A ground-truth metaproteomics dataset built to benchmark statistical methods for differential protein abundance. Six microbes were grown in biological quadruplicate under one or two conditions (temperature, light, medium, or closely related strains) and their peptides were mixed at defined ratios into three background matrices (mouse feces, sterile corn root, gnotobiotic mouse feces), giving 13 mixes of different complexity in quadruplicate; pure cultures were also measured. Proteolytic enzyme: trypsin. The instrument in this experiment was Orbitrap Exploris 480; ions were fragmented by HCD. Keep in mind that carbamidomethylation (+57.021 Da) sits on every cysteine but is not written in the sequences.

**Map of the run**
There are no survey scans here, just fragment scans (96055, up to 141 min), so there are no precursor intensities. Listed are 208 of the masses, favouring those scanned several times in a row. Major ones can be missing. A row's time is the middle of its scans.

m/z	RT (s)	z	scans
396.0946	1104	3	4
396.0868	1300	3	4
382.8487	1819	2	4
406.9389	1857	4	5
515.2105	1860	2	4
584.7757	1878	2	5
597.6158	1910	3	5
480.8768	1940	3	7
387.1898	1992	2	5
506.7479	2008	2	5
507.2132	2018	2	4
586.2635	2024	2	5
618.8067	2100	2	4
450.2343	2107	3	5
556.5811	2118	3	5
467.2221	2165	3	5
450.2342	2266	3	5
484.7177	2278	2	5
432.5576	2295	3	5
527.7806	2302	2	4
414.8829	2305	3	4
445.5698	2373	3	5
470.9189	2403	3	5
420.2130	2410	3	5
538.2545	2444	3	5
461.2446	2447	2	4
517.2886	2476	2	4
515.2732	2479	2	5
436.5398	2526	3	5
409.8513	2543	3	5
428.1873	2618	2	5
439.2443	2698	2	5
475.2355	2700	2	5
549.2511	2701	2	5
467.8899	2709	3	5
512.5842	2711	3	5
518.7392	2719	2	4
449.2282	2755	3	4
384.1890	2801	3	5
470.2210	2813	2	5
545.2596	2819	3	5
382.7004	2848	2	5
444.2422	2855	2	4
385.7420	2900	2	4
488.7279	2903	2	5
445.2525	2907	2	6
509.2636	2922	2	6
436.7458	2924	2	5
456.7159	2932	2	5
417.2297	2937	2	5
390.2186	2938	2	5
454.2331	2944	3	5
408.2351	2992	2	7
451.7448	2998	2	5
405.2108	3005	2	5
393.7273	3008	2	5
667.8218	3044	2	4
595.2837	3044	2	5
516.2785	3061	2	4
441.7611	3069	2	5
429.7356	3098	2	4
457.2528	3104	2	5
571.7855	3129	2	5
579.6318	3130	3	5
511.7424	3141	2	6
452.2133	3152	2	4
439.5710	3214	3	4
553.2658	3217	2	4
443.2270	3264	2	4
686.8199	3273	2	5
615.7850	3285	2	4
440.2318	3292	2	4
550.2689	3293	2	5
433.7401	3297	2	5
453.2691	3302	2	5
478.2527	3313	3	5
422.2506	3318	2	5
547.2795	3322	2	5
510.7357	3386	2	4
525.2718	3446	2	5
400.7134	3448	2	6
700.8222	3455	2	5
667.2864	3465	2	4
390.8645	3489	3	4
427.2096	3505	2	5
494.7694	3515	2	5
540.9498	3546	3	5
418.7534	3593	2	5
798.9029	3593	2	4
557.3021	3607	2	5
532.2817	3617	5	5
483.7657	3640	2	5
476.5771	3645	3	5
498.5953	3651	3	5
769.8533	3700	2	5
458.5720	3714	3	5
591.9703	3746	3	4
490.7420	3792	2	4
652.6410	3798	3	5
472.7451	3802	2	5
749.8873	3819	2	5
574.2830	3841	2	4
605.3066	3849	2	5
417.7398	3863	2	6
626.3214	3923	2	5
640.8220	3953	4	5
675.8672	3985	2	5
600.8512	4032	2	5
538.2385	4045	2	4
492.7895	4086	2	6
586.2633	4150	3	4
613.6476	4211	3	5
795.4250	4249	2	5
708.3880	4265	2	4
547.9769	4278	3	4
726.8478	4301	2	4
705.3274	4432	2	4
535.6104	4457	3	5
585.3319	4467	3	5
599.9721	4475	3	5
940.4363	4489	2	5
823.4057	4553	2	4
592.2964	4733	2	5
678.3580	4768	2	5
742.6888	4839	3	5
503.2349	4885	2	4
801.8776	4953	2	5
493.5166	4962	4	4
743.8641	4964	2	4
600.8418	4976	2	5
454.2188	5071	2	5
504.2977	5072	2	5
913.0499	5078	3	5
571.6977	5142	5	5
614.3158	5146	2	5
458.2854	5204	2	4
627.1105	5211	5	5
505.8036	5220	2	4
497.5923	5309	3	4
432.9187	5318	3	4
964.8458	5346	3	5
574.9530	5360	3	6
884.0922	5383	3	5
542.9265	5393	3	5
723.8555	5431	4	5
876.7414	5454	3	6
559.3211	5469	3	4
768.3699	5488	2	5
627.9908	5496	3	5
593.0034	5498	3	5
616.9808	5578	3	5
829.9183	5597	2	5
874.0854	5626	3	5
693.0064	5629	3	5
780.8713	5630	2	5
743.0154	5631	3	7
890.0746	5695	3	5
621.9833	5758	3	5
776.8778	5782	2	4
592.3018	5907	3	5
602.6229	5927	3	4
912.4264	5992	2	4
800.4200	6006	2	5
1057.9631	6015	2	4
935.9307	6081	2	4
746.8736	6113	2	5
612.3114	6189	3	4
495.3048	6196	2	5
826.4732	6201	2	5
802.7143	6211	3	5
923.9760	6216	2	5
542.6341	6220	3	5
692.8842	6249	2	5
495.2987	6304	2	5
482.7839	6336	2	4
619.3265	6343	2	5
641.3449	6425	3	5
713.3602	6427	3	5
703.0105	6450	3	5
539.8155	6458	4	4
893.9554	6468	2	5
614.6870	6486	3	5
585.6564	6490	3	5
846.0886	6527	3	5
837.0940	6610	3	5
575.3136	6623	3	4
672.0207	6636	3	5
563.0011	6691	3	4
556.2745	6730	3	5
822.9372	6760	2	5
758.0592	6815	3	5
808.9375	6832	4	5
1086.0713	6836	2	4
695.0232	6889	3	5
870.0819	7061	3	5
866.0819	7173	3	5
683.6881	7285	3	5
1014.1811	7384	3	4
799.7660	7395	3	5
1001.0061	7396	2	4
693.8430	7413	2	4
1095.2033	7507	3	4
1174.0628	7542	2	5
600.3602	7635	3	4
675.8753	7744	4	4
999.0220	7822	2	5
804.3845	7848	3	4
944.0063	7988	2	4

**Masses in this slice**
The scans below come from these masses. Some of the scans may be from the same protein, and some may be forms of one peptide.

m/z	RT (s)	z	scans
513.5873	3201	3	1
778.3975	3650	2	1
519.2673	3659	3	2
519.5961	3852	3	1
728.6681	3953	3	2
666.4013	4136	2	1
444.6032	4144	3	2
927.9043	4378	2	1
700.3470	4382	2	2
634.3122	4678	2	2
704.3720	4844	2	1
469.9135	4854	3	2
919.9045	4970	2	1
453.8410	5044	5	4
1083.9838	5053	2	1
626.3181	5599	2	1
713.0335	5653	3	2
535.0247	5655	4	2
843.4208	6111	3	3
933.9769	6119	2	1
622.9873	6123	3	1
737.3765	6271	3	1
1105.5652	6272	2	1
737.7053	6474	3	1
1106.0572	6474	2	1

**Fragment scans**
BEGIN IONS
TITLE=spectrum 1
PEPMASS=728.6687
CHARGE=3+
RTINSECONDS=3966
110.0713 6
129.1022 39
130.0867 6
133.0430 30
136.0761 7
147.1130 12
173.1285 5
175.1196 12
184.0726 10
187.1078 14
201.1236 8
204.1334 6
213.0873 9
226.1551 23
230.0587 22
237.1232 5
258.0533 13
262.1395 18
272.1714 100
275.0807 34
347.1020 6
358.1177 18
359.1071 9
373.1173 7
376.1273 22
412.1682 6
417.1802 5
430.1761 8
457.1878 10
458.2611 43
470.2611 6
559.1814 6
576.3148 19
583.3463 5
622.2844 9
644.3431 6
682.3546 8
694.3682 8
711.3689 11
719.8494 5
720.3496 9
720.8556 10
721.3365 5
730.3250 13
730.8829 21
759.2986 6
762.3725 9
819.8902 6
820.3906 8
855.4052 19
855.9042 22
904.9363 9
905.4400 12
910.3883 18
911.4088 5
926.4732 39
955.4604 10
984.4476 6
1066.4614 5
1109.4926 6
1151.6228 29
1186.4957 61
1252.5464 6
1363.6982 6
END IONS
What each peak is:
* 129.10 = y(1)-H2O
* 130.09 = y(1)-NH3
* 133.04 = a(1)
* 147.11 = y(1)
* 173.13 = TV-CO internal
* 201.12 = TV internal
* 213.09 = PD internal
* 226.16 = PK internal
* 258.05 = b(2)-NH3
* 262.14 = y(2)
* 275.08 = b(2)
* 347.10 = ADC internal
* 358.12 = b(3)-H2O
* 373.12 = DCP internal
* 376.13 = b(3)
* 457.19 = b(4)-H2O
* 458.26 = y(4)
* 576.31 = y(10)(2+)
* 644.34 = y(5)
* 682.35 = y(12)(2+)
* 694.37 = PKPNAW internal
* 762.37 = y(13)(2+)
* 819.89 = y(14)(2+)
* 820.39 = y(14)(2+)+i
* 855.41 = y(15)(2+)
* 855.90 = y(15)(2+)+i
* 904.94 = y(16)(2+)
* 905.44 = y(16)(2+)+i
* 926.47 = y(8)
* 955.46 = y(17)(2+)
* 1151.62 = y(10)
* 1363.70 = y(12)
Candidate peptides:
1) CNTVADCPDPKPNAWPVDK (99%)

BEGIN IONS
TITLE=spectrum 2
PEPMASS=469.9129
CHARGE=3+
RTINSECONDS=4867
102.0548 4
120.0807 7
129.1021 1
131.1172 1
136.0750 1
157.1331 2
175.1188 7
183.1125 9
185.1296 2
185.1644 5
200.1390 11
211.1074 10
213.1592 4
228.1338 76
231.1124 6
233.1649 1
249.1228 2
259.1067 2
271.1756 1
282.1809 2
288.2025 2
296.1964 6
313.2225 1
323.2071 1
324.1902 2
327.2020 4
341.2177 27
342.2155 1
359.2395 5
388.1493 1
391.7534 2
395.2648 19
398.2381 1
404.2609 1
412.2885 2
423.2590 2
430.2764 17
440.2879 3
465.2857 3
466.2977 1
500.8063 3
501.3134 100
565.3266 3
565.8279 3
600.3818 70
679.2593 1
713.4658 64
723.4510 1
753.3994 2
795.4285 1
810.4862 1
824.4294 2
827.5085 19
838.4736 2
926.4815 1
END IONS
What each peak is:
* 102.05 = Imm-E
* 129.10 = a(2)
* 136.08 = Imm-Y
* 175.12 = y(1)
* 404.26 = y(3)
* 795.43 = y(6)
* 926.48 = y(7)
Candidate peptides:
1) VGPEVMDYLTKR (90%)
Probably mixed in: LNLVAAAIR (2+), giving b(2) 228.13, y(2) 288.20, b(3) 341.22, y(3) 359.24, y(4) 430.28, b(4) 440.29, y(5) 501.31, y(6) 600.38, y(7) 713.47, y(8) 827.51

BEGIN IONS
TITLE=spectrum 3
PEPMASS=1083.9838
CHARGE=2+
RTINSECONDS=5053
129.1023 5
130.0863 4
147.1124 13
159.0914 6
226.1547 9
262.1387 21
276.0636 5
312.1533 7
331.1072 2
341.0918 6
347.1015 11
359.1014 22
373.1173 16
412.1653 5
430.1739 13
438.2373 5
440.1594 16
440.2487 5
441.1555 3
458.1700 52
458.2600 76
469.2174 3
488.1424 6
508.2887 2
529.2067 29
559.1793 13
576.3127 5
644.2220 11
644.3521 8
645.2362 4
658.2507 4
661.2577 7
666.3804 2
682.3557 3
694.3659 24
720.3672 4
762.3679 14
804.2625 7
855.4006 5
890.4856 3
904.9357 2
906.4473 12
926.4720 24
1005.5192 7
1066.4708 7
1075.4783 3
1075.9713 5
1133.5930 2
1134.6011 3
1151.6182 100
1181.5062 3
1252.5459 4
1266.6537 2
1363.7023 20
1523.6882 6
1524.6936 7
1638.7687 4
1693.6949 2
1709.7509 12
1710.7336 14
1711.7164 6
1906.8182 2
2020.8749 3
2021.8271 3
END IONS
Against scan 1, the neutral mass is about 17.03 Da lighter. The peaks in common include that scan's y(8), y(10), y(10)(2+), y(12), y(12)(2+), y(13)(2+), y(15)(2+) and y(16)(2+). Moved by the same mass: that scan's b(3) to 359.10.
What each peak is:
* 129.10 = y(1)-H2O
* 130.09 = y(1)-NH3
* 147.11 = y(1)
* 159.09 = Imm-W
* 226.15 = PK internal
* 262.14 = y(2)
* 276.06 = DC internal
* 312.15 = PVD internal
* 331.11 = a(3)
* 341.09 = b(3)-H2O
* 347.10 = ADC internal
* 359.10 = b(3)
* 373.12 = DCP internal
* 430.17 = a(4)
* 438.24 = PDPK internal
* 440.16 = b(4)-H2O
* 440.25 = y(4)-H2O
* 458.17 = b(4)
* 458.26 = y(4)
* 469.22 = PNAW internal
* 488.14 = DCPD internal
* 508.29 = PKPNA internal
* 529.21 = b(5)
* 576.31 = y(10)(2+)
* 661.26 = b(12)-NH3(2+)
* 682.36 = y(12)(2+)
* 694.37 = PKPNAW internal
* 762.37 = y(13)(2+)
* 804.26 = b(7)
* 855.40 = y(15)(2+)
* 904.94 = y(16)(2+)
* 926.47 = y(8)
* 1075.48 = precursor-NH3(2+)
* 1075.97 = precursor-NH3(2+)+i
* 1134.60 = y(10)-NH3
* 1151.62 = y(10)
* 1266.65 = y(11)
* 1363.70 = y(12)
* 1638.77 = y(14)
Candidate peptides:
1) CN[-17.0265]TVADCPDPKPNAWPVDK (75%)
2) something unlisted (25%)

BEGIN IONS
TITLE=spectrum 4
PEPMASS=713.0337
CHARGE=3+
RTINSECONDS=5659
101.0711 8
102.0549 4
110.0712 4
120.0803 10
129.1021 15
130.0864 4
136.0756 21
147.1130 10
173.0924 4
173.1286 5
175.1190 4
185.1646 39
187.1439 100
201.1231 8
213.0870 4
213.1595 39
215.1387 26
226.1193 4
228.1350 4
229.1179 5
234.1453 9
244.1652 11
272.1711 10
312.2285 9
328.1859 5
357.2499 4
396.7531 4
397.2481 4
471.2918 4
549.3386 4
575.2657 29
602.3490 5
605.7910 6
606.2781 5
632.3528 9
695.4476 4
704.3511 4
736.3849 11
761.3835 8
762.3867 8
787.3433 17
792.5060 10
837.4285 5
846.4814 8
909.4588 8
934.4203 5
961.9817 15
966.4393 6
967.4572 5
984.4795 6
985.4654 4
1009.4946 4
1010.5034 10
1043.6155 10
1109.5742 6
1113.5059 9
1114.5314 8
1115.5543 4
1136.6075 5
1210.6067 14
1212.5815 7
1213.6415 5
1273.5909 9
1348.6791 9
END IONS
What each peak is:
* 102.05 = Imm-E
* 110.07 = Imm-H
* 120.08 = Imm-F
* 129.10 = y(1)-H2O
* 130.09 = y(1)-NH3
* 147.11 = y(1)
* 187.14 = a(2)
* 215.14 = b(2)
* 234.15 = y(2)
* 244.17 = a(3)
* 328.19 = DVL internal
* 575.27 = y(5)
* 602.35 = b(11)(2+)
* 787.34 = y(7)
* 846.48 = b(8)-H2O
* 934.42 = y(8)
* 961.98 = y(17)(2+)
* 1273.59 = y(11)
Candidate peptides:
1) TIGDVLKHPELFPDPEDSK (90%)

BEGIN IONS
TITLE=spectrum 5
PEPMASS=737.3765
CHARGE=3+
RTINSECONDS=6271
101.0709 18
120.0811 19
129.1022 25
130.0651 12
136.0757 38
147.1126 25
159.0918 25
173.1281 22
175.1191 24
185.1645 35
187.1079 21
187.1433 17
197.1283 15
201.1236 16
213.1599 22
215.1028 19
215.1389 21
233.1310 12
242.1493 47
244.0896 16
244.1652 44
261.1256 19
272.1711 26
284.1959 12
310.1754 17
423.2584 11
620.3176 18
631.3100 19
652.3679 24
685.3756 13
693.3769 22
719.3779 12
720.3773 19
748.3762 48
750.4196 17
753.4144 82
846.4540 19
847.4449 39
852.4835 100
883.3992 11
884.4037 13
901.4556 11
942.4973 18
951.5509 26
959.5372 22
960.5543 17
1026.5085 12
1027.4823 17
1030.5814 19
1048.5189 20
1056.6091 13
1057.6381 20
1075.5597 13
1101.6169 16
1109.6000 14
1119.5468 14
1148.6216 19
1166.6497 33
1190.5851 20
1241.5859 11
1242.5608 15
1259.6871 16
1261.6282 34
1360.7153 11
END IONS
What each peak is:
* 101.07 = a(2)
* 129.10 = y(1)-H2O
* 136.08 = Imm-Y
* 147.11 = y(1)
* 159.09 = Imm-W
* 242.15 = b(3)
* 310.18 = y(2)
* 423.26 = y(3)
* 652.37 = y(5)
* 753.41 = y(6)
* 846.45 = y(16)(2+)
* 852.48 = y(7)
* 951.55 = y(8)
* 1148.62 = y(11)-H2O
* 1166.65 = y(11)
* 1241.59 = b(13)-H2O
* 1242.56 = b(13)-NH3
Candidate peptides:
1) GAIYNGPQGWGGTVVTTQLYK (99%)
Probably mixed in: ITGTAALELLETGGK (2+), giving b(2) 215.14, y(9) 959.54, y(10) 1030.58, y(11) 1101.62, y(13) 1259.69

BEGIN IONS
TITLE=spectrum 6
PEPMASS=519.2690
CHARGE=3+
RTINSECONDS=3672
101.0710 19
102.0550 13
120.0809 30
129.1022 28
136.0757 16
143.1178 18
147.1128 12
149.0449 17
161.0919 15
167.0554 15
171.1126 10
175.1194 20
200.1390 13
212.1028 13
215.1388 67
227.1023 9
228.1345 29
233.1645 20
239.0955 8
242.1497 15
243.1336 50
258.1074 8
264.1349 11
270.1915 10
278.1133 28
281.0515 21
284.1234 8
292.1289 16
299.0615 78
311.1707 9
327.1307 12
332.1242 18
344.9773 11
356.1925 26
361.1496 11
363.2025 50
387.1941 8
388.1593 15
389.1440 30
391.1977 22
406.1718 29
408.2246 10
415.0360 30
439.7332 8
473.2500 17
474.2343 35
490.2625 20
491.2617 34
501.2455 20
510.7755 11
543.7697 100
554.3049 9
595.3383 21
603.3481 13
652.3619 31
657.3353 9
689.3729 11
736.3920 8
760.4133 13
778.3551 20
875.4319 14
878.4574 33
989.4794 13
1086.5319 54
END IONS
What each peak is:
* 102.06 = Imm-E
* 175.12 = y(1)
* 215.14 = a(2)
* 228.13 = AGV internal
* 243.13 = b(2)
* 258.11 = EAG internal
* 311.17 = VPN internal
* 327.13 = PND internal
* 543.77 = y(9)(2+)
* 657.34 = y(12)(2+)
* 689.37 = y(5)
* 760.41 = y(6)
* 875.43 = y(7)
* 989.48 = y(8)
* 1086.53 = y(9)
Candidate peptides:
1) LEAGVPNDAAEWKR (99%)

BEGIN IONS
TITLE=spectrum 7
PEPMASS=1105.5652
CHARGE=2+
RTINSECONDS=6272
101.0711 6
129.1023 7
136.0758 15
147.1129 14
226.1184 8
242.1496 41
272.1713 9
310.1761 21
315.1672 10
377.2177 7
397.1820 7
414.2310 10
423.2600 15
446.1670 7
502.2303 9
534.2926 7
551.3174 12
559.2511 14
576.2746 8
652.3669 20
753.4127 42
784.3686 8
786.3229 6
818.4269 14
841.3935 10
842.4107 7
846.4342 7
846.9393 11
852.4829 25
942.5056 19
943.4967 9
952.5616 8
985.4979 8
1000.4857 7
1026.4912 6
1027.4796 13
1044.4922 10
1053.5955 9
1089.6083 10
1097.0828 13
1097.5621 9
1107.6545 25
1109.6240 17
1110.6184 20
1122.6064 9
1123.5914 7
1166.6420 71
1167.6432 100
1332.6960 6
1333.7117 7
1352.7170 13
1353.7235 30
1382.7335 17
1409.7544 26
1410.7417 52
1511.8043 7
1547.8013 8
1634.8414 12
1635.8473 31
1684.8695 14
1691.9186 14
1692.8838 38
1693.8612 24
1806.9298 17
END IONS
Same neutral mass as scan 5, at another charge and at about the same time. Recurring here: that scan's y(1), y(2), y(3), y(5), y(6), y(7), y(11) and y(16)(2+).
What each peak is:
* 101.07 = a(2)
* 129.10 = y(1)-H2O
* 136.08 = Imm-Y
* 147.11 = y(1)
* 226.12 = PQ internal
* 242.15 = b(3)
* 310.18 = y(2)
* 315.17 = GGTV internal
* 397.18 = NGPQ internal
* 423.26 = y(3)
* 502.23 = b(5)-NH3
* 534.29 = y(4)-NH3
* 551.32 = y(4)
* 559.25 = b(6)-NH3
* 576.27 = b(6)
* 652.37 = y(5)
* 753.41 = y(6)
* 784.37 = b(8)-NH3
* 841.39 = b(9)-NH3
* 846.43 = y(16)(2+)
* 846.94 = y(16)(2+)+i
* 852.48 = y(7)
* 1026.49 = b(10)-H2O
* 1044.49 = b(10)
* 1109.62 = y(10)
* 1110.62 = y(10)+i
* 1166.64 = y(11)
* 1167.64 = y(11)+i
* 1352.72 = y(12)
* 1409.75 = y(13)
* 1634.84 = y(15)
Candidate peptides:
1) GAIYNGPQGWGGTVVTTQLYK (99%)

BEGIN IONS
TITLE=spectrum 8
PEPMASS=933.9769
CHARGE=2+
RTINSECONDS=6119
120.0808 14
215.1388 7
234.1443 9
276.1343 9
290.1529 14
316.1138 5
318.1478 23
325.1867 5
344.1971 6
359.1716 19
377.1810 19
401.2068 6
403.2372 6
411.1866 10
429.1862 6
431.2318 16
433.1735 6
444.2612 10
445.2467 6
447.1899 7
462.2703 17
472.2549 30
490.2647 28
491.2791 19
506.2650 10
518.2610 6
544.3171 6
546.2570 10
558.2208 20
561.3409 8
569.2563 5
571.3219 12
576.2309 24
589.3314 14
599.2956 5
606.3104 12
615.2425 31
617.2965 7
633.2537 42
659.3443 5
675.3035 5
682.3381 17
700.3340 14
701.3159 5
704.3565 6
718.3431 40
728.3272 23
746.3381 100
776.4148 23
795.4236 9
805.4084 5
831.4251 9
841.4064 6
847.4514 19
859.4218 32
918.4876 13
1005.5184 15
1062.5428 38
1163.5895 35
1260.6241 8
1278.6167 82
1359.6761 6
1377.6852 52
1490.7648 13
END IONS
What each peak is:
* 120.08 = Imm-F
* 215.14 = TL internal
* 234.14 = y(2)
* 276.13 = b(3)
* 359.17 = b(4)-H2O
* 377.18 = b(4)
* 462.27 = a(5)
* 472.25 = b(5)-H2O
* 490.26 = b(5)
* 491.28 = y(5)
* 561.34 = a(6)
* 571.32 = b(6)-H2O
* 589.33 = b(6)
* 606.31 = y(6)
* 704.36 = b(7)
* 776.41 = y(8)
* 805.41 = b(8)
* 847.45 = y(9)
* 918.49 = y(10)
* 1005.52 = y(11)
* 1062.54 = y(12)
* 1163.59 = y(13)
* 1278.62 = y(14)
* 1359.68 = y(15)-H2O
* 1377.69 = y(15)
* 1490.76 = y(16)
Candidate peptides:
1) AGFTLVDTGSAAGLDGSISK (99%)

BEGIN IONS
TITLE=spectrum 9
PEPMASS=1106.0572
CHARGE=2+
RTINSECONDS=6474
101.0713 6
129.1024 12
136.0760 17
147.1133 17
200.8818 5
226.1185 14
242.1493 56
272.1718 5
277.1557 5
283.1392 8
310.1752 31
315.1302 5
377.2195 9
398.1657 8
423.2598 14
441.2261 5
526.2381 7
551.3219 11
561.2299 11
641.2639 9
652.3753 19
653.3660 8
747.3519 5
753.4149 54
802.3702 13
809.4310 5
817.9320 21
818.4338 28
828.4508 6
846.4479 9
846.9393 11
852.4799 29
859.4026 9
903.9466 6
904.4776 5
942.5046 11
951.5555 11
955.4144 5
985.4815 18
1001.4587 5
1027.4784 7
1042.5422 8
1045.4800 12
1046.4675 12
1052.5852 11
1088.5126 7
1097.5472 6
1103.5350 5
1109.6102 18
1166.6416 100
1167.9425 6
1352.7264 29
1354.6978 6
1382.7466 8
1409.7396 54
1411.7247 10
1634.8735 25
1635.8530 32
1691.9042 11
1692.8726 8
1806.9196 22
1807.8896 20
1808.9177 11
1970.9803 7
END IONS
Compared with scan 7, the neutral mass is about 0.98 Da heavier. Recurring here: that scan's y(6), y(7), y(10), y(11), y(12), y(13), y(15) and y(16)(2+). Shifted by that mass: scan 7's b(10) to 1045.48.
What each peak is:
* 101.07 = a(2)
* 129.10 = y(1)-H2O
* 136.08 = Imm-Y
* 147.11 = y(1)
* 226.12 = PQ internal
* 242.15 = b(3)
* 277.16 = IY internal
* 283.14 = GPQ internal
* 310.18 = y(2)
* 398.17 = N[+0.9840]GPQ internal
* 423.26 = y(3)
* 526.24 = PQGWG internal
* 551.32 = y(4)
* 652.38 = y(5)
* 753.41 = y(6)
* 802.37 = b(8)
* 809.43 = y(15)-NH3(2+)
* 817.93 = y(15)(2+)
* 818.43 = y(15)(2+)+i
* 846.45 = y(16)(2+)
* 852.48 = y(7)
* 859.40 = b(9)
* 903.95 = y(17)(2+)
* 951.56 = y(8)
* 985.48 = y(18)(2+)
* 1027.48 = b(10)-H2O
* 1045.48 = b(10)
* 1052.59 = y(9)
* 1097.55 = precursor-NH3(2+)
* 1109.61 = y(10)
* 1166.64 = y(11)
* 1352.73 = y(12)
* 1409.74 = y(13)
* 1634.87 = y(15)
* 1691.90 = y(16)
* 1806.92 = y(17)
Candidate peptides:
1) GAIYN[+0.9840]GPQGWGGTVVTTQLYK (98%)

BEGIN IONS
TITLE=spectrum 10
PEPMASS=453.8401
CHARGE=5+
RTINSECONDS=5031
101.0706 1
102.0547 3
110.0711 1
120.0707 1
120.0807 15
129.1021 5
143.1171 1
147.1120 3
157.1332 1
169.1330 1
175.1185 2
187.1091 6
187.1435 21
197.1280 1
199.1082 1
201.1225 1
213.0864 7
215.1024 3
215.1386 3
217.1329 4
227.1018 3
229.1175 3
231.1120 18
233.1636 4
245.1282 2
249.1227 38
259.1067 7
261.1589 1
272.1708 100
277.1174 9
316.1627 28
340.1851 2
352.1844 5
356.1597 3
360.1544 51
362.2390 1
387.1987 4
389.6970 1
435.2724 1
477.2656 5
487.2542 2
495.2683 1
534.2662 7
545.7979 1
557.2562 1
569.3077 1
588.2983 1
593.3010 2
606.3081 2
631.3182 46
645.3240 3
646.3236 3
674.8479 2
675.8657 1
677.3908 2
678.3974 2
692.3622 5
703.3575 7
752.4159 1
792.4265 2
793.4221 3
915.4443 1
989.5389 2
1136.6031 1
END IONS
Against scan 4, the neutral mass is about 128.08 Da heavier. Recurring here: that scan's b(2) and y(1). Moved by the same mass: scan 4's y(2) to 362.24 (y(3) here), y(5) to 703.36 (y(6) here), y(7) to 915.44 (y(8) here).
What each peak is:
* 102.05 = Imm-E
* 110.07 = Imm-H
* 120.08 = Imm-F
* 129.10 = y(1)-H2O
* 147.11 = y(1)
* 187.14 = a(2)
* 197.13 = b(2)-H2O
* 215.14 = b(2)
* 352.18 = y(6)(2+)
* 362.24 = y(3)
* 477.27 = y(4)
* 545.80 = b(10)(2+)
* 588.30 = y(10)(2+)
* 606.31 = y(5)
* 675.87 = b(12)(2+)
* 703.36 = y(6)
* 915.44 = y(8)
Candidate peptides:
1) TIGDVLKHPELFPDPEDSKK (90%)

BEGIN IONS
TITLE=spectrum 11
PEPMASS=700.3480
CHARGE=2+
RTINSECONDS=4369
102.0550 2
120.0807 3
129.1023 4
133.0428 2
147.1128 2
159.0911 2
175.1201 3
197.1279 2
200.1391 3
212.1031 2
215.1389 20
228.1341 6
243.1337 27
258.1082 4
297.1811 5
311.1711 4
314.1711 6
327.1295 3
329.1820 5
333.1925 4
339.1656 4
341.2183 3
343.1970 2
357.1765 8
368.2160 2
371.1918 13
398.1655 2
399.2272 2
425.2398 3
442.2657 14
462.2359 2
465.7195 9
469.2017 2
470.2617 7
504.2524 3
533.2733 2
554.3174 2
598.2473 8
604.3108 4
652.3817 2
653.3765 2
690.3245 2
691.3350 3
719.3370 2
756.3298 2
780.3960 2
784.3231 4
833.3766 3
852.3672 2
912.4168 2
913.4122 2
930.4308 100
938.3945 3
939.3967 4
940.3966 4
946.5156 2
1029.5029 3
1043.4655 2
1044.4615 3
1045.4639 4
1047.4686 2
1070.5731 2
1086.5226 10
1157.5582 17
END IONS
Compared with scan 6, this peptide measures about 156.10 Da lighter. The peaks in common include that scan's b(2). Shifted by that mass: scan 6's y(5) to 533.27 (y(4) here), y(6) to 604.31 (y(5) here), y(7) to 719.34 (y(6) here), y(8) to 833.38 (y(7) here), y(9) to 930.43 (y(8) here).
What each peak is:
* 102.06 = Imm-E
* 129.10 = y(1)-H2O
* 147.11 = y(1)
* 159.09 = Imm-W
* 197.13 = VP internal
* 212.10 = PN internal
* 215.14 = a(2)
* 228.13 = AGV internal
* 243.13 = b(2)
* 258.11 = EAG internal
* 311.17 = VPN internal
* 314.17 = b(3)
* 327.13 = PND internal
* 333.19 = y(2)
* 343.20 = a(4)
* 357.18 = EAGV internal
* 371.19 = b(4)
* 398.17 = PNDA internal
* 442.27 = a(5)
* 462.24 = y(3)
* 465.72 = y(8)(2+)
* 469.20 = PNDAA internal
* 470.26 = b(5)
* 533.27 = y(4)
* 598.25 = PNDAAE internal
* 604.31 = y(5)
* 691.34 = precursor-H2O(2+)
* 719.34 = y(6)
* 833.38 = y(7)
* 912.42 = y(8)-H2O
* 913.41 = y(8)-NH3
* 930.43 = y(8)
* 1029.50 = y(9)
* 1086.52 = y(10)
* 1157.56 = y(11)
Candidate peptides:
1) LEAGVPNDAAEWK (99%)

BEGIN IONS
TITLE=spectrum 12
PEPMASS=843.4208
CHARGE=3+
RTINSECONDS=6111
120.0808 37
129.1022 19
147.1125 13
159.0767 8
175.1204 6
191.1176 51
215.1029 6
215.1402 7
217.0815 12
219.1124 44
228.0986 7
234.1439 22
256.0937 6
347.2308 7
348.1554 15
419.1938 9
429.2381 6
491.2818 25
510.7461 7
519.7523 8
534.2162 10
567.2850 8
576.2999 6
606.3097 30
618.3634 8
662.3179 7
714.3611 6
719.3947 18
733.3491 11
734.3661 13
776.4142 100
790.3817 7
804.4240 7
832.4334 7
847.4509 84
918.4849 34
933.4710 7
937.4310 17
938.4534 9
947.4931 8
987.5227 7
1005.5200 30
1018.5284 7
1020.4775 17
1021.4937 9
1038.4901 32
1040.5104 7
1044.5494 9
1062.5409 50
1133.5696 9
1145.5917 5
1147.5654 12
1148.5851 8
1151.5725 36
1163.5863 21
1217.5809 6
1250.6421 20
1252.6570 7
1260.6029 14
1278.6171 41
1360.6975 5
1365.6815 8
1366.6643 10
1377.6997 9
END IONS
Against scan 8, this peptide measures about 661.30 Da heavier. Shared peaks include that scan's y(8), y(9), y(10), y(11), y(12), y(13), y(14) and y(15). Shifted by that mass: that scan's b(3) to 937.43 (b(9) here), b(4) to 1038.49 (b(10) here), b(5) to 1151.57 (b(11) here), b(6) to 1250.64 (b(12) here), b(7) to 1365.68 (b(13) here).
What each peak is:
* 120.08 = Imm-F
* 129.10 = y(1)-H2O
* 147.11 = y(1)
* 159.08 = TG internal
* 191.12 = a(2)
* 215.10 = VD internal
* 215.14 = TL internal
* 217.08 = DT internal
* 219.11 = b(2)
* 234.14 = y(2)
* 347.23 = y(3)
* 348.16 = b(3)
* 419.19 = b(4)
* 491.28 = y(5)
* 510.75 = b(10)-H2O(2+)
* 519.75 = b(10)(2+)
* 534.22 = b(5)
* 567.29 = b(11)-H2O(2+)
* 576.30 = b(11)(2+)
* 606.31 = y(6)
* 662.32 = b(6)
* 719.39 = y(7)
* 733.35 = b(7)
* 776.41 = y(8)
* 790.38 = b(8)
* 847.45 = y(9)
* 918.48 = y(10)
* 937.43 = b(9)
* 987.52 = y(11)-H2O
* 1005.52 = y(11)
* 1020.48 = b(10)-H2O
* 1038.49 = b(10)
* 1062.54 = y(12)
* 1133.57 = b(11)-H2O
* 1145.59 = y(13)-H2O
* 1151.57 = b(11)
* 1163.59 = y(13)
* 1250.64 = b(12)
* 1260.60 = y(14)-H2O
* 1278.62 = y(14)
* 1365.68 = b(13)
* 1377.70 = y(15)
Candidate peptides:
1) AFEADKAGFTLVDTGSAAGLDGSISK (99%)

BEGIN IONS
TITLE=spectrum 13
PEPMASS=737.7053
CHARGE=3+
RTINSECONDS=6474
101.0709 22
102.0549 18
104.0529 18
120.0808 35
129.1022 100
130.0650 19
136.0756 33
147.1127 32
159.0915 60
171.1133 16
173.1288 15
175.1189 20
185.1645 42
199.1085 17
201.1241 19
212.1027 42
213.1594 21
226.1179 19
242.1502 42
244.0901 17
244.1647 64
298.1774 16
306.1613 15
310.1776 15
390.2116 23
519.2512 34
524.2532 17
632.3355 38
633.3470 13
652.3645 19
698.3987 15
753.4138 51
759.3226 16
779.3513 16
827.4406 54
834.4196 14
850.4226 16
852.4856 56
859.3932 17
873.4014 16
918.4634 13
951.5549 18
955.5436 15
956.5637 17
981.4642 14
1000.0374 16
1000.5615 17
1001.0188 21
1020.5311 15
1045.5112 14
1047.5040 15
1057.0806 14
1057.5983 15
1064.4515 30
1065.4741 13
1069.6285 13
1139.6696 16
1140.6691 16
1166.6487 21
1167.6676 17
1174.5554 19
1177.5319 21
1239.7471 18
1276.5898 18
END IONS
The same neutral mass as scan 9, in a different charge state and at about the same time. Shared peaks include that scan's b(9), y(1), y(2), y(5), y(6), y(7), y(8) and y(11).
What each peak is:
* 101.07 = a(2)
* 129.10 = y(1)-H2O
* 136.08 = Imm-Y
* 147.11 = y(1)
* 159.09 = Imm-W
* 242.15 = b(3)
* 310.18 = y(2)
* 652.36 = y(5)
* 753.41 = y(6)
* 852.49 = y(7)
* 859.39 = b(9)
* 951.55 = y(8)
* 1166.65 = y(11)
Candidate peptides:
1) GAIYN[+0.9840]GPQGWGGTVVTTQLYK (80%)
2) GAIYNGPQ[+0.9840]GWGGTVVTTQLYK (10%)

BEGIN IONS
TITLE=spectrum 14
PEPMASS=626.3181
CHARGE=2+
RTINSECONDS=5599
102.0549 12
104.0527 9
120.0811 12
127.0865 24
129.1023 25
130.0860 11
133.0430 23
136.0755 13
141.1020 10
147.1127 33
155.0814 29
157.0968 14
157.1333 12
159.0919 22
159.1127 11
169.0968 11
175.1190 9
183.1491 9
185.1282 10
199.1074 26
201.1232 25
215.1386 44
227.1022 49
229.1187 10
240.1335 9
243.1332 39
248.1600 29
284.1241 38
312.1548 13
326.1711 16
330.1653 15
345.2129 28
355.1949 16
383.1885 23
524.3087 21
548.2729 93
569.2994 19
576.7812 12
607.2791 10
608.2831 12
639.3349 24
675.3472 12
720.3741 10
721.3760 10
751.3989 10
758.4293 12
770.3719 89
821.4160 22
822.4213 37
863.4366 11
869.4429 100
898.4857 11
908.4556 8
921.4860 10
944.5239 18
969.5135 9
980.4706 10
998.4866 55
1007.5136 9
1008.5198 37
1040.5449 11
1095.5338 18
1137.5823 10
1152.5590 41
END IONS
Against scan 2, the neutral mass is about 156.10 Da lighter. Moved by the same mass: that scan's y(3) to 248.16 (y(2) here), y(6) to 639.33 (y(5) here), y(7) to 770.37 (y(6) here).
What each peak is:
* 102.05 = Imm-E
* 104.05 = Imm-M
* 127.09 = GP-CO internal
* 129.10 = a(2)
* 130.09 = y(1)-NH3
* 136.08 = Imm-Y
* 147.11 = y(1)
* 155.08 = GP internal
* 157.10 = b(2)
* 199.11 = PE-CO internal
* 201.12 = EV-CO internal
* 215.14 = LT internal
* 227.10 = PE internal
* 229.12 = EV internal
* 248.16 = y(2)
* 284.12 = GPE internal
* 326.17 = PEV internal
* 355.19 = a(4)
* 383.19 = b(4)
* 524.31 = y(4)
* 548.27 = y(9)(2+)
* 576.78 = y(10)(2+)
* 639.33 = y(5)
* 770.37 = y(6)
* 869.44 = y(7)
* 980.47 = y(8)-H2O
* 998.49 = y(8)
* 1095.53 = y(9)
* 1152.56 = y(10)
Candidate peptides:
1) VGPEVMDYLTK (99%)
Probably mixed in: LESVTLDM[+15.9949]LGR (2+), giving y(1) 175.12, b(2) 243.13, b(3) 330.17, y(6) 720.37, y(7) 821.42, y(9) 1007.51

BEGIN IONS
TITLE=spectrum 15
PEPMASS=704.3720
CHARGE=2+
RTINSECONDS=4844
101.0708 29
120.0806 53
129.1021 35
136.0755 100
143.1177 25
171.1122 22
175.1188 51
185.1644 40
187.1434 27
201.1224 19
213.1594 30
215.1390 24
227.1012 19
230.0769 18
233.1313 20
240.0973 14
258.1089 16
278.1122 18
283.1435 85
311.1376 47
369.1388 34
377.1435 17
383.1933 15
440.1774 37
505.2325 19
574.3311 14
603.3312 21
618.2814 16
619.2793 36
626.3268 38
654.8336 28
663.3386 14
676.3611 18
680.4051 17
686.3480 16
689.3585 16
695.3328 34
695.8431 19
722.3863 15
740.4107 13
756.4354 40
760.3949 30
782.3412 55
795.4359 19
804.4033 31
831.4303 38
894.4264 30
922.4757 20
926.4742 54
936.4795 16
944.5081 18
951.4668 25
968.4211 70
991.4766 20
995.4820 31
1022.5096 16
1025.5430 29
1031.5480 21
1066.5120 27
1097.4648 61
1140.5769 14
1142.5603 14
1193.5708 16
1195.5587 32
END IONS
The same neutral mass as scan 2, in a different charge state and at about the same time. The peaks in common include scan 2's y(1), y(6) and y(7).
What each peak is:
* 129.10 = a(2)
* 136.08 = Imm-Y
* 175.12 = y(1)
* 383.19 = b(4)
* 626.33 = y(10)(2+)
* 654.83 = y(11)(2+)
* 680.41 = y(5)
* 795.44 = y(6)
* 926.47 = y(7)
* 1025.54 = y(8)
Candidate peptides:
1) VGPEVMDYLTKR (99%)

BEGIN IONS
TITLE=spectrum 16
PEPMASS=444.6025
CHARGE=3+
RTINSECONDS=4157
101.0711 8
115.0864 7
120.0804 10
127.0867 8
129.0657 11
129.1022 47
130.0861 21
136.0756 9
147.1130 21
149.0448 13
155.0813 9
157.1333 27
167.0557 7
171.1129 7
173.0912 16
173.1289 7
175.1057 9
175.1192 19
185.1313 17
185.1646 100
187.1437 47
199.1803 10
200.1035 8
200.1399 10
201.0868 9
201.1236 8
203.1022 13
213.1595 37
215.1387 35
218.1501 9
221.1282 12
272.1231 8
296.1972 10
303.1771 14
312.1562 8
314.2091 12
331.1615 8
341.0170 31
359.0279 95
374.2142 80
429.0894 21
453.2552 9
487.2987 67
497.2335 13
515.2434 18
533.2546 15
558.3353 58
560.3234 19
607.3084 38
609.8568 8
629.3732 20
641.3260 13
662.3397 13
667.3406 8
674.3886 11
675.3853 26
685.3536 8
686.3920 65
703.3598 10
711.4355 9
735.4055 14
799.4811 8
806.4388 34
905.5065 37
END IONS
What each peak is:
* 120.08 = Imm-F
* 129.10 = y(1)-H2O
* 130.09 = y(1)-NH3
* 147.11 = y(1)
* 173.09 = y(3)-H2O(2+)
* 185.16 = a(2)
* 213.16 = b(2)
* 296.20 = b(3)-H2O
* 314.21 = b(3)
* 453.26 = y(8)(2+)
* 560.32 = y(10)(2+)
* 607.31 = y(5)
* 609.86 = y(11)(2+)
* 735.41 = y(6)
* 806.44 = y(7)
* 905.51 = y(8)
Candidate peptides:
1) IVTLVAKPFSEK (99%)
Probably mixed in: TTSTAALGAALAQR (3+), giving y(1) 175.12, b(2) 203.10, y(2) 303.18, y(3) 374.21, y(4) 487.30, b(6) 533.25, y(5) 558.34, y(6) 629.37, y(7) 686.39, b(8) 703.36, y(8) 799.48

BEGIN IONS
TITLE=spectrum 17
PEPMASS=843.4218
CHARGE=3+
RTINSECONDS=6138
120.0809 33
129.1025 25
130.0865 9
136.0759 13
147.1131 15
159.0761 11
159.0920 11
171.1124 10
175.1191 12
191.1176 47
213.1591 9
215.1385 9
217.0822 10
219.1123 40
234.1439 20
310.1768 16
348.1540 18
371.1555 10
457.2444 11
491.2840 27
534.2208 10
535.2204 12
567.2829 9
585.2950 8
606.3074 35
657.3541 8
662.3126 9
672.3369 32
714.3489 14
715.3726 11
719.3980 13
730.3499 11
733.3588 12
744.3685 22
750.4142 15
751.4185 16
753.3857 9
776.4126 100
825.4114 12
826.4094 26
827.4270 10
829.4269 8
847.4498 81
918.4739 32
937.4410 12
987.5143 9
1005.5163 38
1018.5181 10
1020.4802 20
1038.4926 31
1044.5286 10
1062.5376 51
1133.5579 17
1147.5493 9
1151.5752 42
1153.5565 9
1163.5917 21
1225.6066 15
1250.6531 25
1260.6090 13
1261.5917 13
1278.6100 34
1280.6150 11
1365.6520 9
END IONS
The same precursor as scan 12 and at about the same time. Shared peaks include scan 12's y(7), y(8), y(9), y(10), y(11), y(12), y(13) and y(14).
What each peak is:
* 120.08 = Imm-F
* 129.10 = y(1)-H2O
* 130.09 = y(1)-NH3
* 147.11 = y(1)
* 159.08 = TG internal
* 171.11 = GL internal
* 191.12 = a(2)
* 213.16 = LV internal
* 215.14 = TL internal
* 217.08 = DT internal
* 219.11 = b(2)
* 234.14 = y(2)
* 348.15 = b(3)
* 491.28 = y(5)
* 534.22 = b(5)
* 567.28 = b(11)-H2O(2+)
* 606.31 = y(6)
* 662.31 = b(6)
* 719.40 = y(7)
* 733.36 = b(7)
* 776.41 = y(8)
* 829.43 = y(9)-H2O
* 847.45 = y(9)
* 918.47 = y(10)
* 937.44 = b(9)
* 987.51 = y(11)-H2O
* 1005.52 = y(11)
* 1020.48 = b(10)-H2O
* 1038.49 = b(10)
* 1044.53 = y(12)-H2O
* 1062.54 = y(12)
* 1133.56 = b(11)-H2O
* 1151.58 = b(11)
* 1163.59 = y(13)
* 1250.65 = b(12)
* 1260.61 = y(14)-H2O
* 1261.59 = y(14)-NH3
* 1278.61 = y(14)
* 1365.65 = b(13)
Candidate peptides:
1) AFEADKAGFTLVDTGSAAGLDGSISK (99%)

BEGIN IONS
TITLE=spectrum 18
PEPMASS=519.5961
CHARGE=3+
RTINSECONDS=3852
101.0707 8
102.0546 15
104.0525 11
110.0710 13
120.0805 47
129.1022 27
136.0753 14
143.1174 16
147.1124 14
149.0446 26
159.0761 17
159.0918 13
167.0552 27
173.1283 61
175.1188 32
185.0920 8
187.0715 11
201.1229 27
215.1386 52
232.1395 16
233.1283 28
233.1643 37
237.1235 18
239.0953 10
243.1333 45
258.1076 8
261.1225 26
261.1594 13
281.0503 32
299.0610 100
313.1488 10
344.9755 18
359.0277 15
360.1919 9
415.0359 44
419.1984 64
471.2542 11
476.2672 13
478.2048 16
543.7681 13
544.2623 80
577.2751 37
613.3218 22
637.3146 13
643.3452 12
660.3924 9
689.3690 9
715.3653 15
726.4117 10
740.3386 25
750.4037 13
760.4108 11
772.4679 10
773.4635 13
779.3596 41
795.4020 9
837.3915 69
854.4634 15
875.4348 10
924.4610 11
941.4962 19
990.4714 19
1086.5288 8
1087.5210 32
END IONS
Relative to scan 6, this peptide measures about 0.98 Da heavier. Recurring here: that scan's b(2), y(1), y(5), y(6) and y(7). Shifted by that mass, divided by the ion's charge: scan 6's y(8) to 990.47, y(9) to 1087.52, y(9)(2+) to 544.26.
What each peak is:
* 102.05 = Imm-E
* 159.09 = Imm-W
* 175.12 = y(1)
* 215.14 = a(2)
* 243.13 = b(2)
* 258.11 = EAG internal
* 544.26 = y(9)(2+)
* 689.37 = y(5)
* 760.41 = y(6)
* 779.36 = b(8)-H2O
* 875.43 = y(7)
* 990.47 = y(8)
* 1087.52 = y(9)
Candidate peptides:
1) LEAGVPN[+0.9840]DAAEWKR (98%)

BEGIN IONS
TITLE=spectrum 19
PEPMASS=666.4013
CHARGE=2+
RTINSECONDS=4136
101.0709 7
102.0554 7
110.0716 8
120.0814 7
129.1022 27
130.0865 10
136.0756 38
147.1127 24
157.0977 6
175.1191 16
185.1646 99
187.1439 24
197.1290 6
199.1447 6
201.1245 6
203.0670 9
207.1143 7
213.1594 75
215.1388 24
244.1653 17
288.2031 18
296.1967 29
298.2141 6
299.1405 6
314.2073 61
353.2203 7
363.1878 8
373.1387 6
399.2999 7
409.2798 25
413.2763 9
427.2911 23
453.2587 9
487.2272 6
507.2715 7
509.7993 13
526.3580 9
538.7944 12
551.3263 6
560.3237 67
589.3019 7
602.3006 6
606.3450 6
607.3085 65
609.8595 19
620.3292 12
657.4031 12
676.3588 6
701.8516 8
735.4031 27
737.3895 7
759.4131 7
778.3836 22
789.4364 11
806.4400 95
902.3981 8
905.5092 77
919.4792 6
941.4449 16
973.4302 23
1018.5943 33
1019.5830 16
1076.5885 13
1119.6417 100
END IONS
Same neutral mass as scan 16, in a different charge state and at about the same time. The peaks in common include that scan's y(1), y(5), y(6), y(7), y(8), y(8)(2+), y(10)(2+) and y(11)(2+).
What each peak is:
* 102.06 = Imm-E
* 120.08 = Imm-F
* 129.10 = y(1)-H2O
* 130.09 = y(1)-NH3
* 147.11 = y(1)
* 185.16 = a(2)
* 187.14 = TL-CO internal
* 197.13 = TL-H2O internal
* 201.12 = VT internal
* 213.16 = b(2)
* 215.14 = TL internal
* 296.20 = b(3)-H2O
* 314.21 = b(3)
* 363.19 = y(3)
* 409.28 = b(4)-H2O
* 413.28 = VTLV internal
* 427.29 = b(4)
* 453.26 = y(8)(2+)
* 509.80 = y(9)(2+)
* 526.36 = b(5)
* 560.32 = y(10)(2+)
* 589.30 = y(5)-H2O
* 607.31 = y(5)
* 609.86 = y(11)(2+)
* 735.40 = y(6)
* 806.44 = y(7)
* 905.51 = y(8)
* 1018.59 = y(9)
* 1119.64 = y(10)
Candidate peptides:
1) IVTLVAKPFSEK (99%)

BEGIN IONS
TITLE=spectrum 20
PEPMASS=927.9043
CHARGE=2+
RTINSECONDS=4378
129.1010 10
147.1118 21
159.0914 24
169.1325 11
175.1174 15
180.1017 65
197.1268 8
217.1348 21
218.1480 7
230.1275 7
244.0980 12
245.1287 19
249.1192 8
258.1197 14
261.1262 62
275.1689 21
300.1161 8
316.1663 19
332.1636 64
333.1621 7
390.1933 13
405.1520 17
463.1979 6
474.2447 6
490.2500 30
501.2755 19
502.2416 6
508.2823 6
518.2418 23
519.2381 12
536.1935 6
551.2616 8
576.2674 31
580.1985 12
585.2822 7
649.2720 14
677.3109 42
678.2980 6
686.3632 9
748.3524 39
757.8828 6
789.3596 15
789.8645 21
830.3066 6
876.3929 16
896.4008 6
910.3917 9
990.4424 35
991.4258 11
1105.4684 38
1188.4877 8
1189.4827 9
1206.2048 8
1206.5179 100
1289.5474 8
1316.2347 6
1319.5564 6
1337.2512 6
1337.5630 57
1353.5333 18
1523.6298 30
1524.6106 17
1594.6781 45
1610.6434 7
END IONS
What each peak is:
* 129.10 = y(1)-H2O
* 147.11 = y(1)
* 159.09 = Imm-W
* 197.13 = b(2)-CH4SO
* 218.15 = y(2)
* 261.13 = b(2)
* 275.17 = y(3)
* 332.16 = b(3)
* 390.19 = y(4)
* 518.24 = b(4)
* 519.24 = y(5)
* 536.19 = M[+15.9949]AWM internal
* 576.27 = y(6)
* 585.28 = b(5)-CH4SO
* 649.27 = b(5)
* 677.31 = y(7)
* 748.35 = y(8)
* 876.39 = y(9)
* 990.44 = y(10)
* 1105.47 = y(11)
* 1188.49 = y(12)-H2O
* 1189.48 = y(12)-NH3
* 1206.52 = y(12)
* 1319.56 = b(12)-NH3
* 1337.56 = y(13)
* 1523.63 = y(14)
* 1594.68 = y(15)
Candidate peptides:
1) LM[+15.9949]AWMTDNQATGEDGAK (95%)

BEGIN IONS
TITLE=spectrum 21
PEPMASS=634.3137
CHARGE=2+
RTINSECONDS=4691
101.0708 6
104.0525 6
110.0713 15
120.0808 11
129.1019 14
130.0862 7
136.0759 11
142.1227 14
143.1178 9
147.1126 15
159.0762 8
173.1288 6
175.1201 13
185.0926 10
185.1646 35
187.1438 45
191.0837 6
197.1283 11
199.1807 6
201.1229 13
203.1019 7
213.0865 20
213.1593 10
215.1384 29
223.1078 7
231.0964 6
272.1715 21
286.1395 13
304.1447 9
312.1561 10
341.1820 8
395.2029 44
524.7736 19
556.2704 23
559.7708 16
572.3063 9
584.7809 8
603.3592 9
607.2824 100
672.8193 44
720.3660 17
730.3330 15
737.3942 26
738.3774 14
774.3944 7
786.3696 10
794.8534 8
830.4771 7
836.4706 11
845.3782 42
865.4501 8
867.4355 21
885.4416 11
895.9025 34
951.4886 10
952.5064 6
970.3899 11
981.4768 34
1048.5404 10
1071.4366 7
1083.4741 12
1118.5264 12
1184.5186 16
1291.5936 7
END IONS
Against scan 14, the neutral mass is about 15.99 Da heavier. Shared peaks include that scan's y(1). Shifted by that mass, divided by the ion's charge: that scan's y(6) to 786.37, y(7) to 885.44, y(9)(2+) to 556.27, y(10)(2+) to 584.78.
What each peak is:
* 104.05 = Imm-M
* 129.10 = a(2)
* 130.09 = y(1)-NH3
* 136.08 = Imm-Y
* 147.11 = y(1)
* 556.27 = y(9)(2+)
* 584.78 = y(10)(2+)
* 786.37 = y(6)
* 867.44 = y(7)-H2O
* 885.44 = y(7)
Candidate peptides:
1) VGPEVM[+15.9949]DYLTK (90%)
Probably mixed in: ITTEDPEHNFIPDYGR (3+), giving y(1) 175.12, b(2) 215.14, y(3) 395.20, y(5) 607.28, y(6) 720.37, y(8) 981.48, b(10) 1184.52

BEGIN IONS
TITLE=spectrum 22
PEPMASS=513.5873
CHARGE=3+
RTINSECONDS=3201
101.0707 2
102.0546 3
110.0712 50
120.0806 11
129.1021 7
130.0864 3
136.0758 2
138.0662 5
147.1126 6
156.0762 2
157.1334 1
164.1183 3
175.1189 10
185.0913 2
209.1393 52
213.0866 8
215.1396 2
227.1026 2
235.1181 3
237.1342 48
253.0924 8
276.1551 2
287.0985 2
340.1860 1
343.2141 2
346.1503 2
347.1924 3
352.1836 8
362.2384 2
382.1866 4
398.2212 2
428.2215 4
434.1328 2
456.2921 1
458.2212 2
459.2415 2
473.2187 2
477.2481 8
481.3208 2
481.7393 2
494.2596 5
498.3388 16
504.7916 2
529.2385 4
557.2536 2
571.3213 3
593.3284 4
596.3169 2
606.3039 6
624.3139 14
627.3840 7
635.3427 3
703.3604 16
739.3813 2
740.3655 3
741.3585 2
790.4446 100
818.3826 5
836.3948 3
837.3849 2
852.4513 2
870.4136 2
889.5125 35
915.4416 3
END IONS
Relative to scan 10, this peptide measures about 726.42 Da lighter. The peaks in common include that scan's y(1), y(3), y(5), y(6), y(6)(2+) and y(8).
What each peak is:
* 102.05 = Imm-E
* 110.07 = Imm-H
* 120.08 = Imm-F
* 129.10 = y(1)-H2O
* 130.09 = y(1)-NH3
* 147.11 = y(1)
* 235.12 = b(2)
* 340.19 = PEL internal
* 346.15 = b(3)-H2O
* 352.18 = y(6)(2+)
* 362.24 = y(3)
* 458.22 = y(8)(2+)
* 459.24 = b(4)-H2O
* 477.25 = b(4)
* 557.25 = PEDSK internal
* 596.32 = a(5)
* 606.30 = y(5)
* 624.31 = b(5)
* 703.36 = y(6)
* 818.38 = y(7)
* 836.39 = b(7)
* 915.44 = y(8)
Candidate peptides:
1) HPELFPDPEDSKK (99%)
Probably mixed in: DGNM[+15.9949]VFAEK (2+), giving y(2) 276.16, b(3) 287.10, y(3) 347.19, b(4) 434.13, y(4) 494.26, y(5) 593.33, y(6) 740.37

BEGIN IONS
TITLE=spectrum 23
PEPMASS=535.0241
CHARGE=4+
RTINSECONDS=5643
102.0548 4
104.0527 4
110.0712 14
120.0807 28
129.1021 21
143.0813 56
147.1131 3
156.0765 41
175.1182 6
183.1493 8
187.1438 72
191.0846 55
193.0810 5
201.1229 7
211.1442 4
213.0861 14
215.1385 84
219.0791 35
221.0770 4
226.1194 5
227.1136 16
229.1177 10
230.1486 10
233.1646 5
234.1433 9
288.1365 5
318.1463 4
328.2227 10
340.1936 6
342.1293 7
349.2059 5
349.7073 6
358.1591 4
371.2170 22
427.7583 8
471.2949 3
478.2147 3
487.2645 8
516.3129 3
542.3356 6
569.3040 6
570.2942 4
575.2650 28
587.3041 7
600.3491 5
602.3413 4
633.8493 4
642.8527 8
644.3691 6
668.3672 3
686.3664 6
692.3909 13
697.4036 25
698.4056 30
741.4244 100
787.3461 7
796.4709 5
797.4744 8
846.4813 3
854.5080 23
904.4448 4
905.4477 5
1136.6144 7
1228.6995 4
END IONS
The same neutral mass as scan 4, in a different charge state and at about the same time. Recurring here: scan 4's b(2), b(11)(2+), y(1), y(2), y(5) and y(7).
What each peak is:
* 102.05 = Imm-E
* 110.07 = Imm-H
* 120.08 = Imm-F
* 129.10 = y(1)-H2O
* 147.11 = y(1)
* 187.14 = a(2)
* 215.14 = b(2)
* 234.14 = y(2)
* 288.14 = y(5)(2+)
* 342.13 = DPE internal
* 478.21 = y(4)
* 575.27 = y(5)
* 602.34 = b(11)(2+)
* 787.35 = y(7)
* 846.48 = b(8)-H2O
Candidate peptides:
1) TIGDVLKHPELFPDPEDSK (90%)
Probably mixed in: SMVEETKVPLFLAH (3+), giving y(1) 156.08, b(2) 219.08, y(2) 227.11, b(3) 318.15, y(4) 487.26, y(5) 600.35, y(6) 697.40, y(7) 796.47, b(8) 904.44

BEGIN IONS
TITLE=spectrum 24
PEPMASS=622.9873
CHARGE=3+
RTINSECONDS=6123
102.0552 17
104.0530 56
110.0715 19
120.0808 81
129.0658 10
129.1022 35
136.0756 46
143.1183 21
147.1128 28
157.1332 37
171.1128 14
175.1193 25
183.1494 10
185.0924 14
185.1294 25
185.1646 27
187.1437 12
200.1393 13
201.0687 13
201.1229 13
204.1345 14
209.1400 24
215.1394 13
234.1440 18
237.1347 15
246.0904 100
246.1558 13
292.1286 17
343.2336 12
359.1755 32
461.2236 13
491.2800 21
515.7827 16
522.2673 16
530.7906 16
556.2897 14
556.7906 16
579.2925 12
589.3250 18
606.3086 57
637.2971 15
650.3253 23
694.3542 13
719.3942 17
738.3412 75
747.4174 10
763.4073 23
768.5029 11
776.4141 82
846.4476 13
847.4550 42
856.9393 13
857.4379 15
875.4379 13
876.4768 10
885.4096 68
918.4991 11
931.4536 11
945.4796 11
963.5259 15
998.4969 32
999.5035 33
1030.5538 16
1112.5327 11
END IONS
The same neutral mass as scan 8, in a different charge state and at about the same time. The peaks in common include scan 8's b(6), y(2), y(5), y(6), y(8), y(9) and y(10).
What each peak is:
* 120.08 = Imm-F
* 129.07 = b(2)
* 129.10 = y(1)-H2O
* 147.11 = y(1)
* 234.14 = y(2)
* 359.18 = b(4)-H2O
* 491.28 = y(5)
* 589.33 = b(6)
* 606.31 = y(6)
* 719.39 = y(7)
* 776.41 = y(8)
* 847.46 = y(9)
* 918.50 = y(10)
* 931.45 = b(10)-H2O
Candidate peptides:
1) AGFTLVDTGSAAGLDGSISK (99%)
Probably mixed in: MNLFTDFEAR (2+), giving y(1) 175.12, b(2) 246.09, y(2) 246.16, y(4) 522.27, y(5) 637.30, y(6) 738.34, y(7) 885.41, y(8) 998.50, y(9) 1112.53

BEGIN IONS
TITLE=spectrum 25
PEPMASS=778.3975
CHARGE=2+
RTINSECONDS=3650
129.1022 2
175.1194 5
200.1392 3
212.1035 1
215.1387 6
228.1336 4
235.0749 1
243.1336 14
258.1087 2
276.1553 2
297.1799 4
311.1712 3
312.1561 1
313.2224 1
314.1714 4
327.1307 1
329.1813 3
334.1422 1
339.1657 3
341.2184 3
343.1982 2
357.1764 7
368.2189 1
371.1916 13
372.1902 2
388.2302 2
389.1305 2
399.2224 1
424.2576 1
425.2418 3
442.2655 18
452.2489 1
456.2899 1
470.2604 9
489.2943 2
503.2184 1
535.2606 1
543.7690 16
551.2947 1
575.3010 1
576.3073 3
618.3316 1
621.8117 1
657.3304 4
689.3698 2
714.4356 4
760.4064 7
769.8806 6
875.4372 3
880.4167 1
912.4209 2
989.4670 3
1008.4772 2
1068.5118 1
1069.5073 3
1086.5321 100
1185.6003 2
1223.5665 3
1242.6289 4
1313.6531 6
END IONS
Same neutral mass as scan 6, in a different charge state and at about the same time. Recurring here: scan 6's y(1), y(5), y(6), y(7), y(8), y(9), y(9)(2+) and y(12)(2+).
What each peak is:
* 175.12 = y(1)
* 212.10 = PN internal
* 215.14 = a(2)
* 228.13 = AGV internal
* 243.13 = b(2)
* 258.11 = EAG internal
* 311.17 = VPN internal
* 314.17 = b(3)
* 327.13 = PND internal
* 343.20 = a(4)
* 357.18 = EAGV internal
* 371.19 = b(4)
* 442.27 = a(5)
* 452.25 = b(5)-H2O
* 470.26 = b(5)
* 489.29 = y(3)
* 535.26 = y(9)-NH3(2+)
* 543.77 = y(9)(2+)
* 618.33 = y(4)
* 621.81 = y(11)(2+)
* 657.33 = y(12)(2+)
* 689.37 = y(5)
* 760.41 = y(6)
* 769.88 = precursor-NH3(2+)
* 875.44 = y(7)
* 989.47 = y(8)
* 1068.51 = y(9)-H2O
* 1069.51 = y(9)-NH3
* 1086.53 = y(9)
* 1185.60 = y(10)
* 1242.63 = y(11)
* 1313.65 = y(12)
Candidate peptides:
1) LEAGVPNDAAEWKR (99%)

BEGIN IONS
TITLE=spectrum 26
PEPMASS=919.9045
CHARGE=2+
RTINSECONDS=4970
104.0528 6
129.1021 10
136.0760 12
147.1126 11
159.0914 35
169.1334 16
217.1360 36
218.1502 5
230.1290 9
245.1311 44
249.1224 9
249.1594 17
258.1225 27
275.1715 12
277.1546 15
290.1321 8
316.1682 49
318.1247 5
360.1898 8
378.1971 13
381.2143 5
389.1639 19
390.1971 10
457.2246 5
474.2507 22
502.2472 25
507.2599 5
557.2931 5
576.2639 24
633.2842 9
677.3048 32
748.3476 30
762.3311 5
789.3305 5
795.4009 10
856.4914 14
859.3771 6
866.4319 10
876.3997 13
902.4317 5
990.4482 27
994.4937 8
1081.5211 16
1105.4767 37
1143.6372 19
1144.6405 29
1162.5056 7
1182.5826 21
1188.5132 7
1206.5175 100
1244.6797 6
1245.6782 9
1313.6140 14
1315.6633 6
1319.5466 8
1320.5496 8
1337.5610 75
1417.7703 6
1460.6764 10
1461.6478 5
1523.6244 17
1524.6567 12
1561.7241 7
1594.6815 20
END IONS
Against scan 20, this peptide measures about 16.00 Da lighter. Shared peaks include that scan's y(8), y(9), y(10), y(11), y(12), y(13), y(14) and y(15). Moved by the same mass: scan 20's b(2) to 245.13, b(3) to 316.17, b(4) to 502.25, b(5) to 633.28.
What each peak is:
* 104.05 = Imm-M
* 129.10 = y(1)-H2O
* 147.11 = y(1)
* 159.09 = Imm-W
* 217.14 = a(2)
* 218.15 = y(2)
* 230.13 = AW-CO internal
* 245.13 = b(2)
* 258.12 = AW internal
* 275.17 = y(3)
* 290.13 = WM-CO internal
* 316.17 = b(3)
* 318.12 = WM internal
* 389.16 = MAW internal
* 390.20 = y(4)
* 474.25 = a(4)
* 502.25 = b(4)
* 576.26 = y(6)
* 633.28 = b(5)
* 677.30 = y(7)
* 748.35 = y(8)
* 762.33 = y(14)(2+)
* 789.33 = y(15)-NH3(2+)
* 859.38 = y(9)-NH3
* 876.40 = y(9)
* 990.45 = y(10)
* 1105.48 = y(11)
* 1162.51 = b(10)
* 1188.51 = y(12)-H2O
* 1206.52 = y(12)
* 1319.55 = y(13)-H2O
* 1320.55 = b(12)
* 1337.56 = y(13)
* 1523.62 = y(14)
* 1594.68 = y(15)
Candidate peptides:
1) LMAWMTDNQATGEDGAK (99%)

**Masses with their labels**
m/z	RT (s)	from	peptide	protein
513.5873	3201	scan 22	HPELFPDPEDSKK	qatX3
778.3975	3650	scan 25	LEAGVPNDAAEWKR	qatX3
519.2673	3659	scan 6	LEAGVPNDAAEWKR	qatX3
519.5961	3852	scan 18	LEAGVPN[+0.9840]DAAEWKR	qatX3
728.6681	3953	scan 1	CNTVADCPDPKPNAWPVDK	qatX3
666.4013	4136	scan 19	IVTLVAKPFSEK	qatX3
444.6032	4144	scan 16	IVTLVAKPFSEK	qatX3
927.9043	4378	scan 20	LM[+15.9949]AWMTDNQATGEDGAK	qatX3
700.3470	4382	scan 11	LEAGVPNDAAEWK	qatX3
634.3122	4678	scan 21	VGPEVM[+15.9949]DYLTK	qatX3
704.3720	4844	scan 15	VGPEVMDYLTKR	qatX3
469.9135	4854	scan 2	VGPEVMDYLTKR	qatX3
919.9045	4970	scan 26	LMAWMTDNQATGEDGAK	qatX3
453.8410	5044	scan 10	TIGDVLKHPELFPDPEDSKK	qatX3
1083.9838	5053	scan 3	CN[-17.0265]TVADCPDPKPNAWPVDK (uncertain)	qatX3, if the peptide is right
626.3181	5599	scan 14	VGPEVMDYLTK	qatX3
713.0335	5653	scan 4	TIGDVLKHPELFPDPEDSK	qatX3
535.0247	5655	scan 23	TIGDVLKHPELFPDPEDSK	qatX3
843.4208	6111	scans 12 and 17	AFEADKAGFTLVDTGSAAGLDGSISK	qatX3
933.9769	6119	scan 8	AGFTLVDTGSAAGLDGSISK	qatX3
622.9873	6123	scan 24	AGFTLVDTGSAAGLDGSISK	qatX3
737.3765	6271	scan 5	GAIYNGPQGWGGTVVTTQLYK	qatX3
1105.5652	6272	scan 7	GAIYNGPQGWGGTVVTTQLYK	qatX3
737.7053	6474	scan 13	GAIYN[+0.9840]GPQGWGGTVVTTQLYK (uncertain)	qatX3
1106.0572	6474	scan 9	GAIYN[+0.9840]GPQGWGGTVVTTQLYK	qatX3

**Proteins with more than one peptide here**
- Scans 1, 2, 4, 5, 6, 7, 8, 9, 10, 11, 12, 13, 14, 15, 16, 17, 18, 19, 20, 21, 22, 23, 24, 25 and 26: 13 peptides of Substrate-binding component of ABC transporter (qatX3, Q1M3U9, Rhizobium johnstonii). These scans cover residues 132-198, 225-281 and 291-307 of its 333 residues. Scan 3 may belong here too.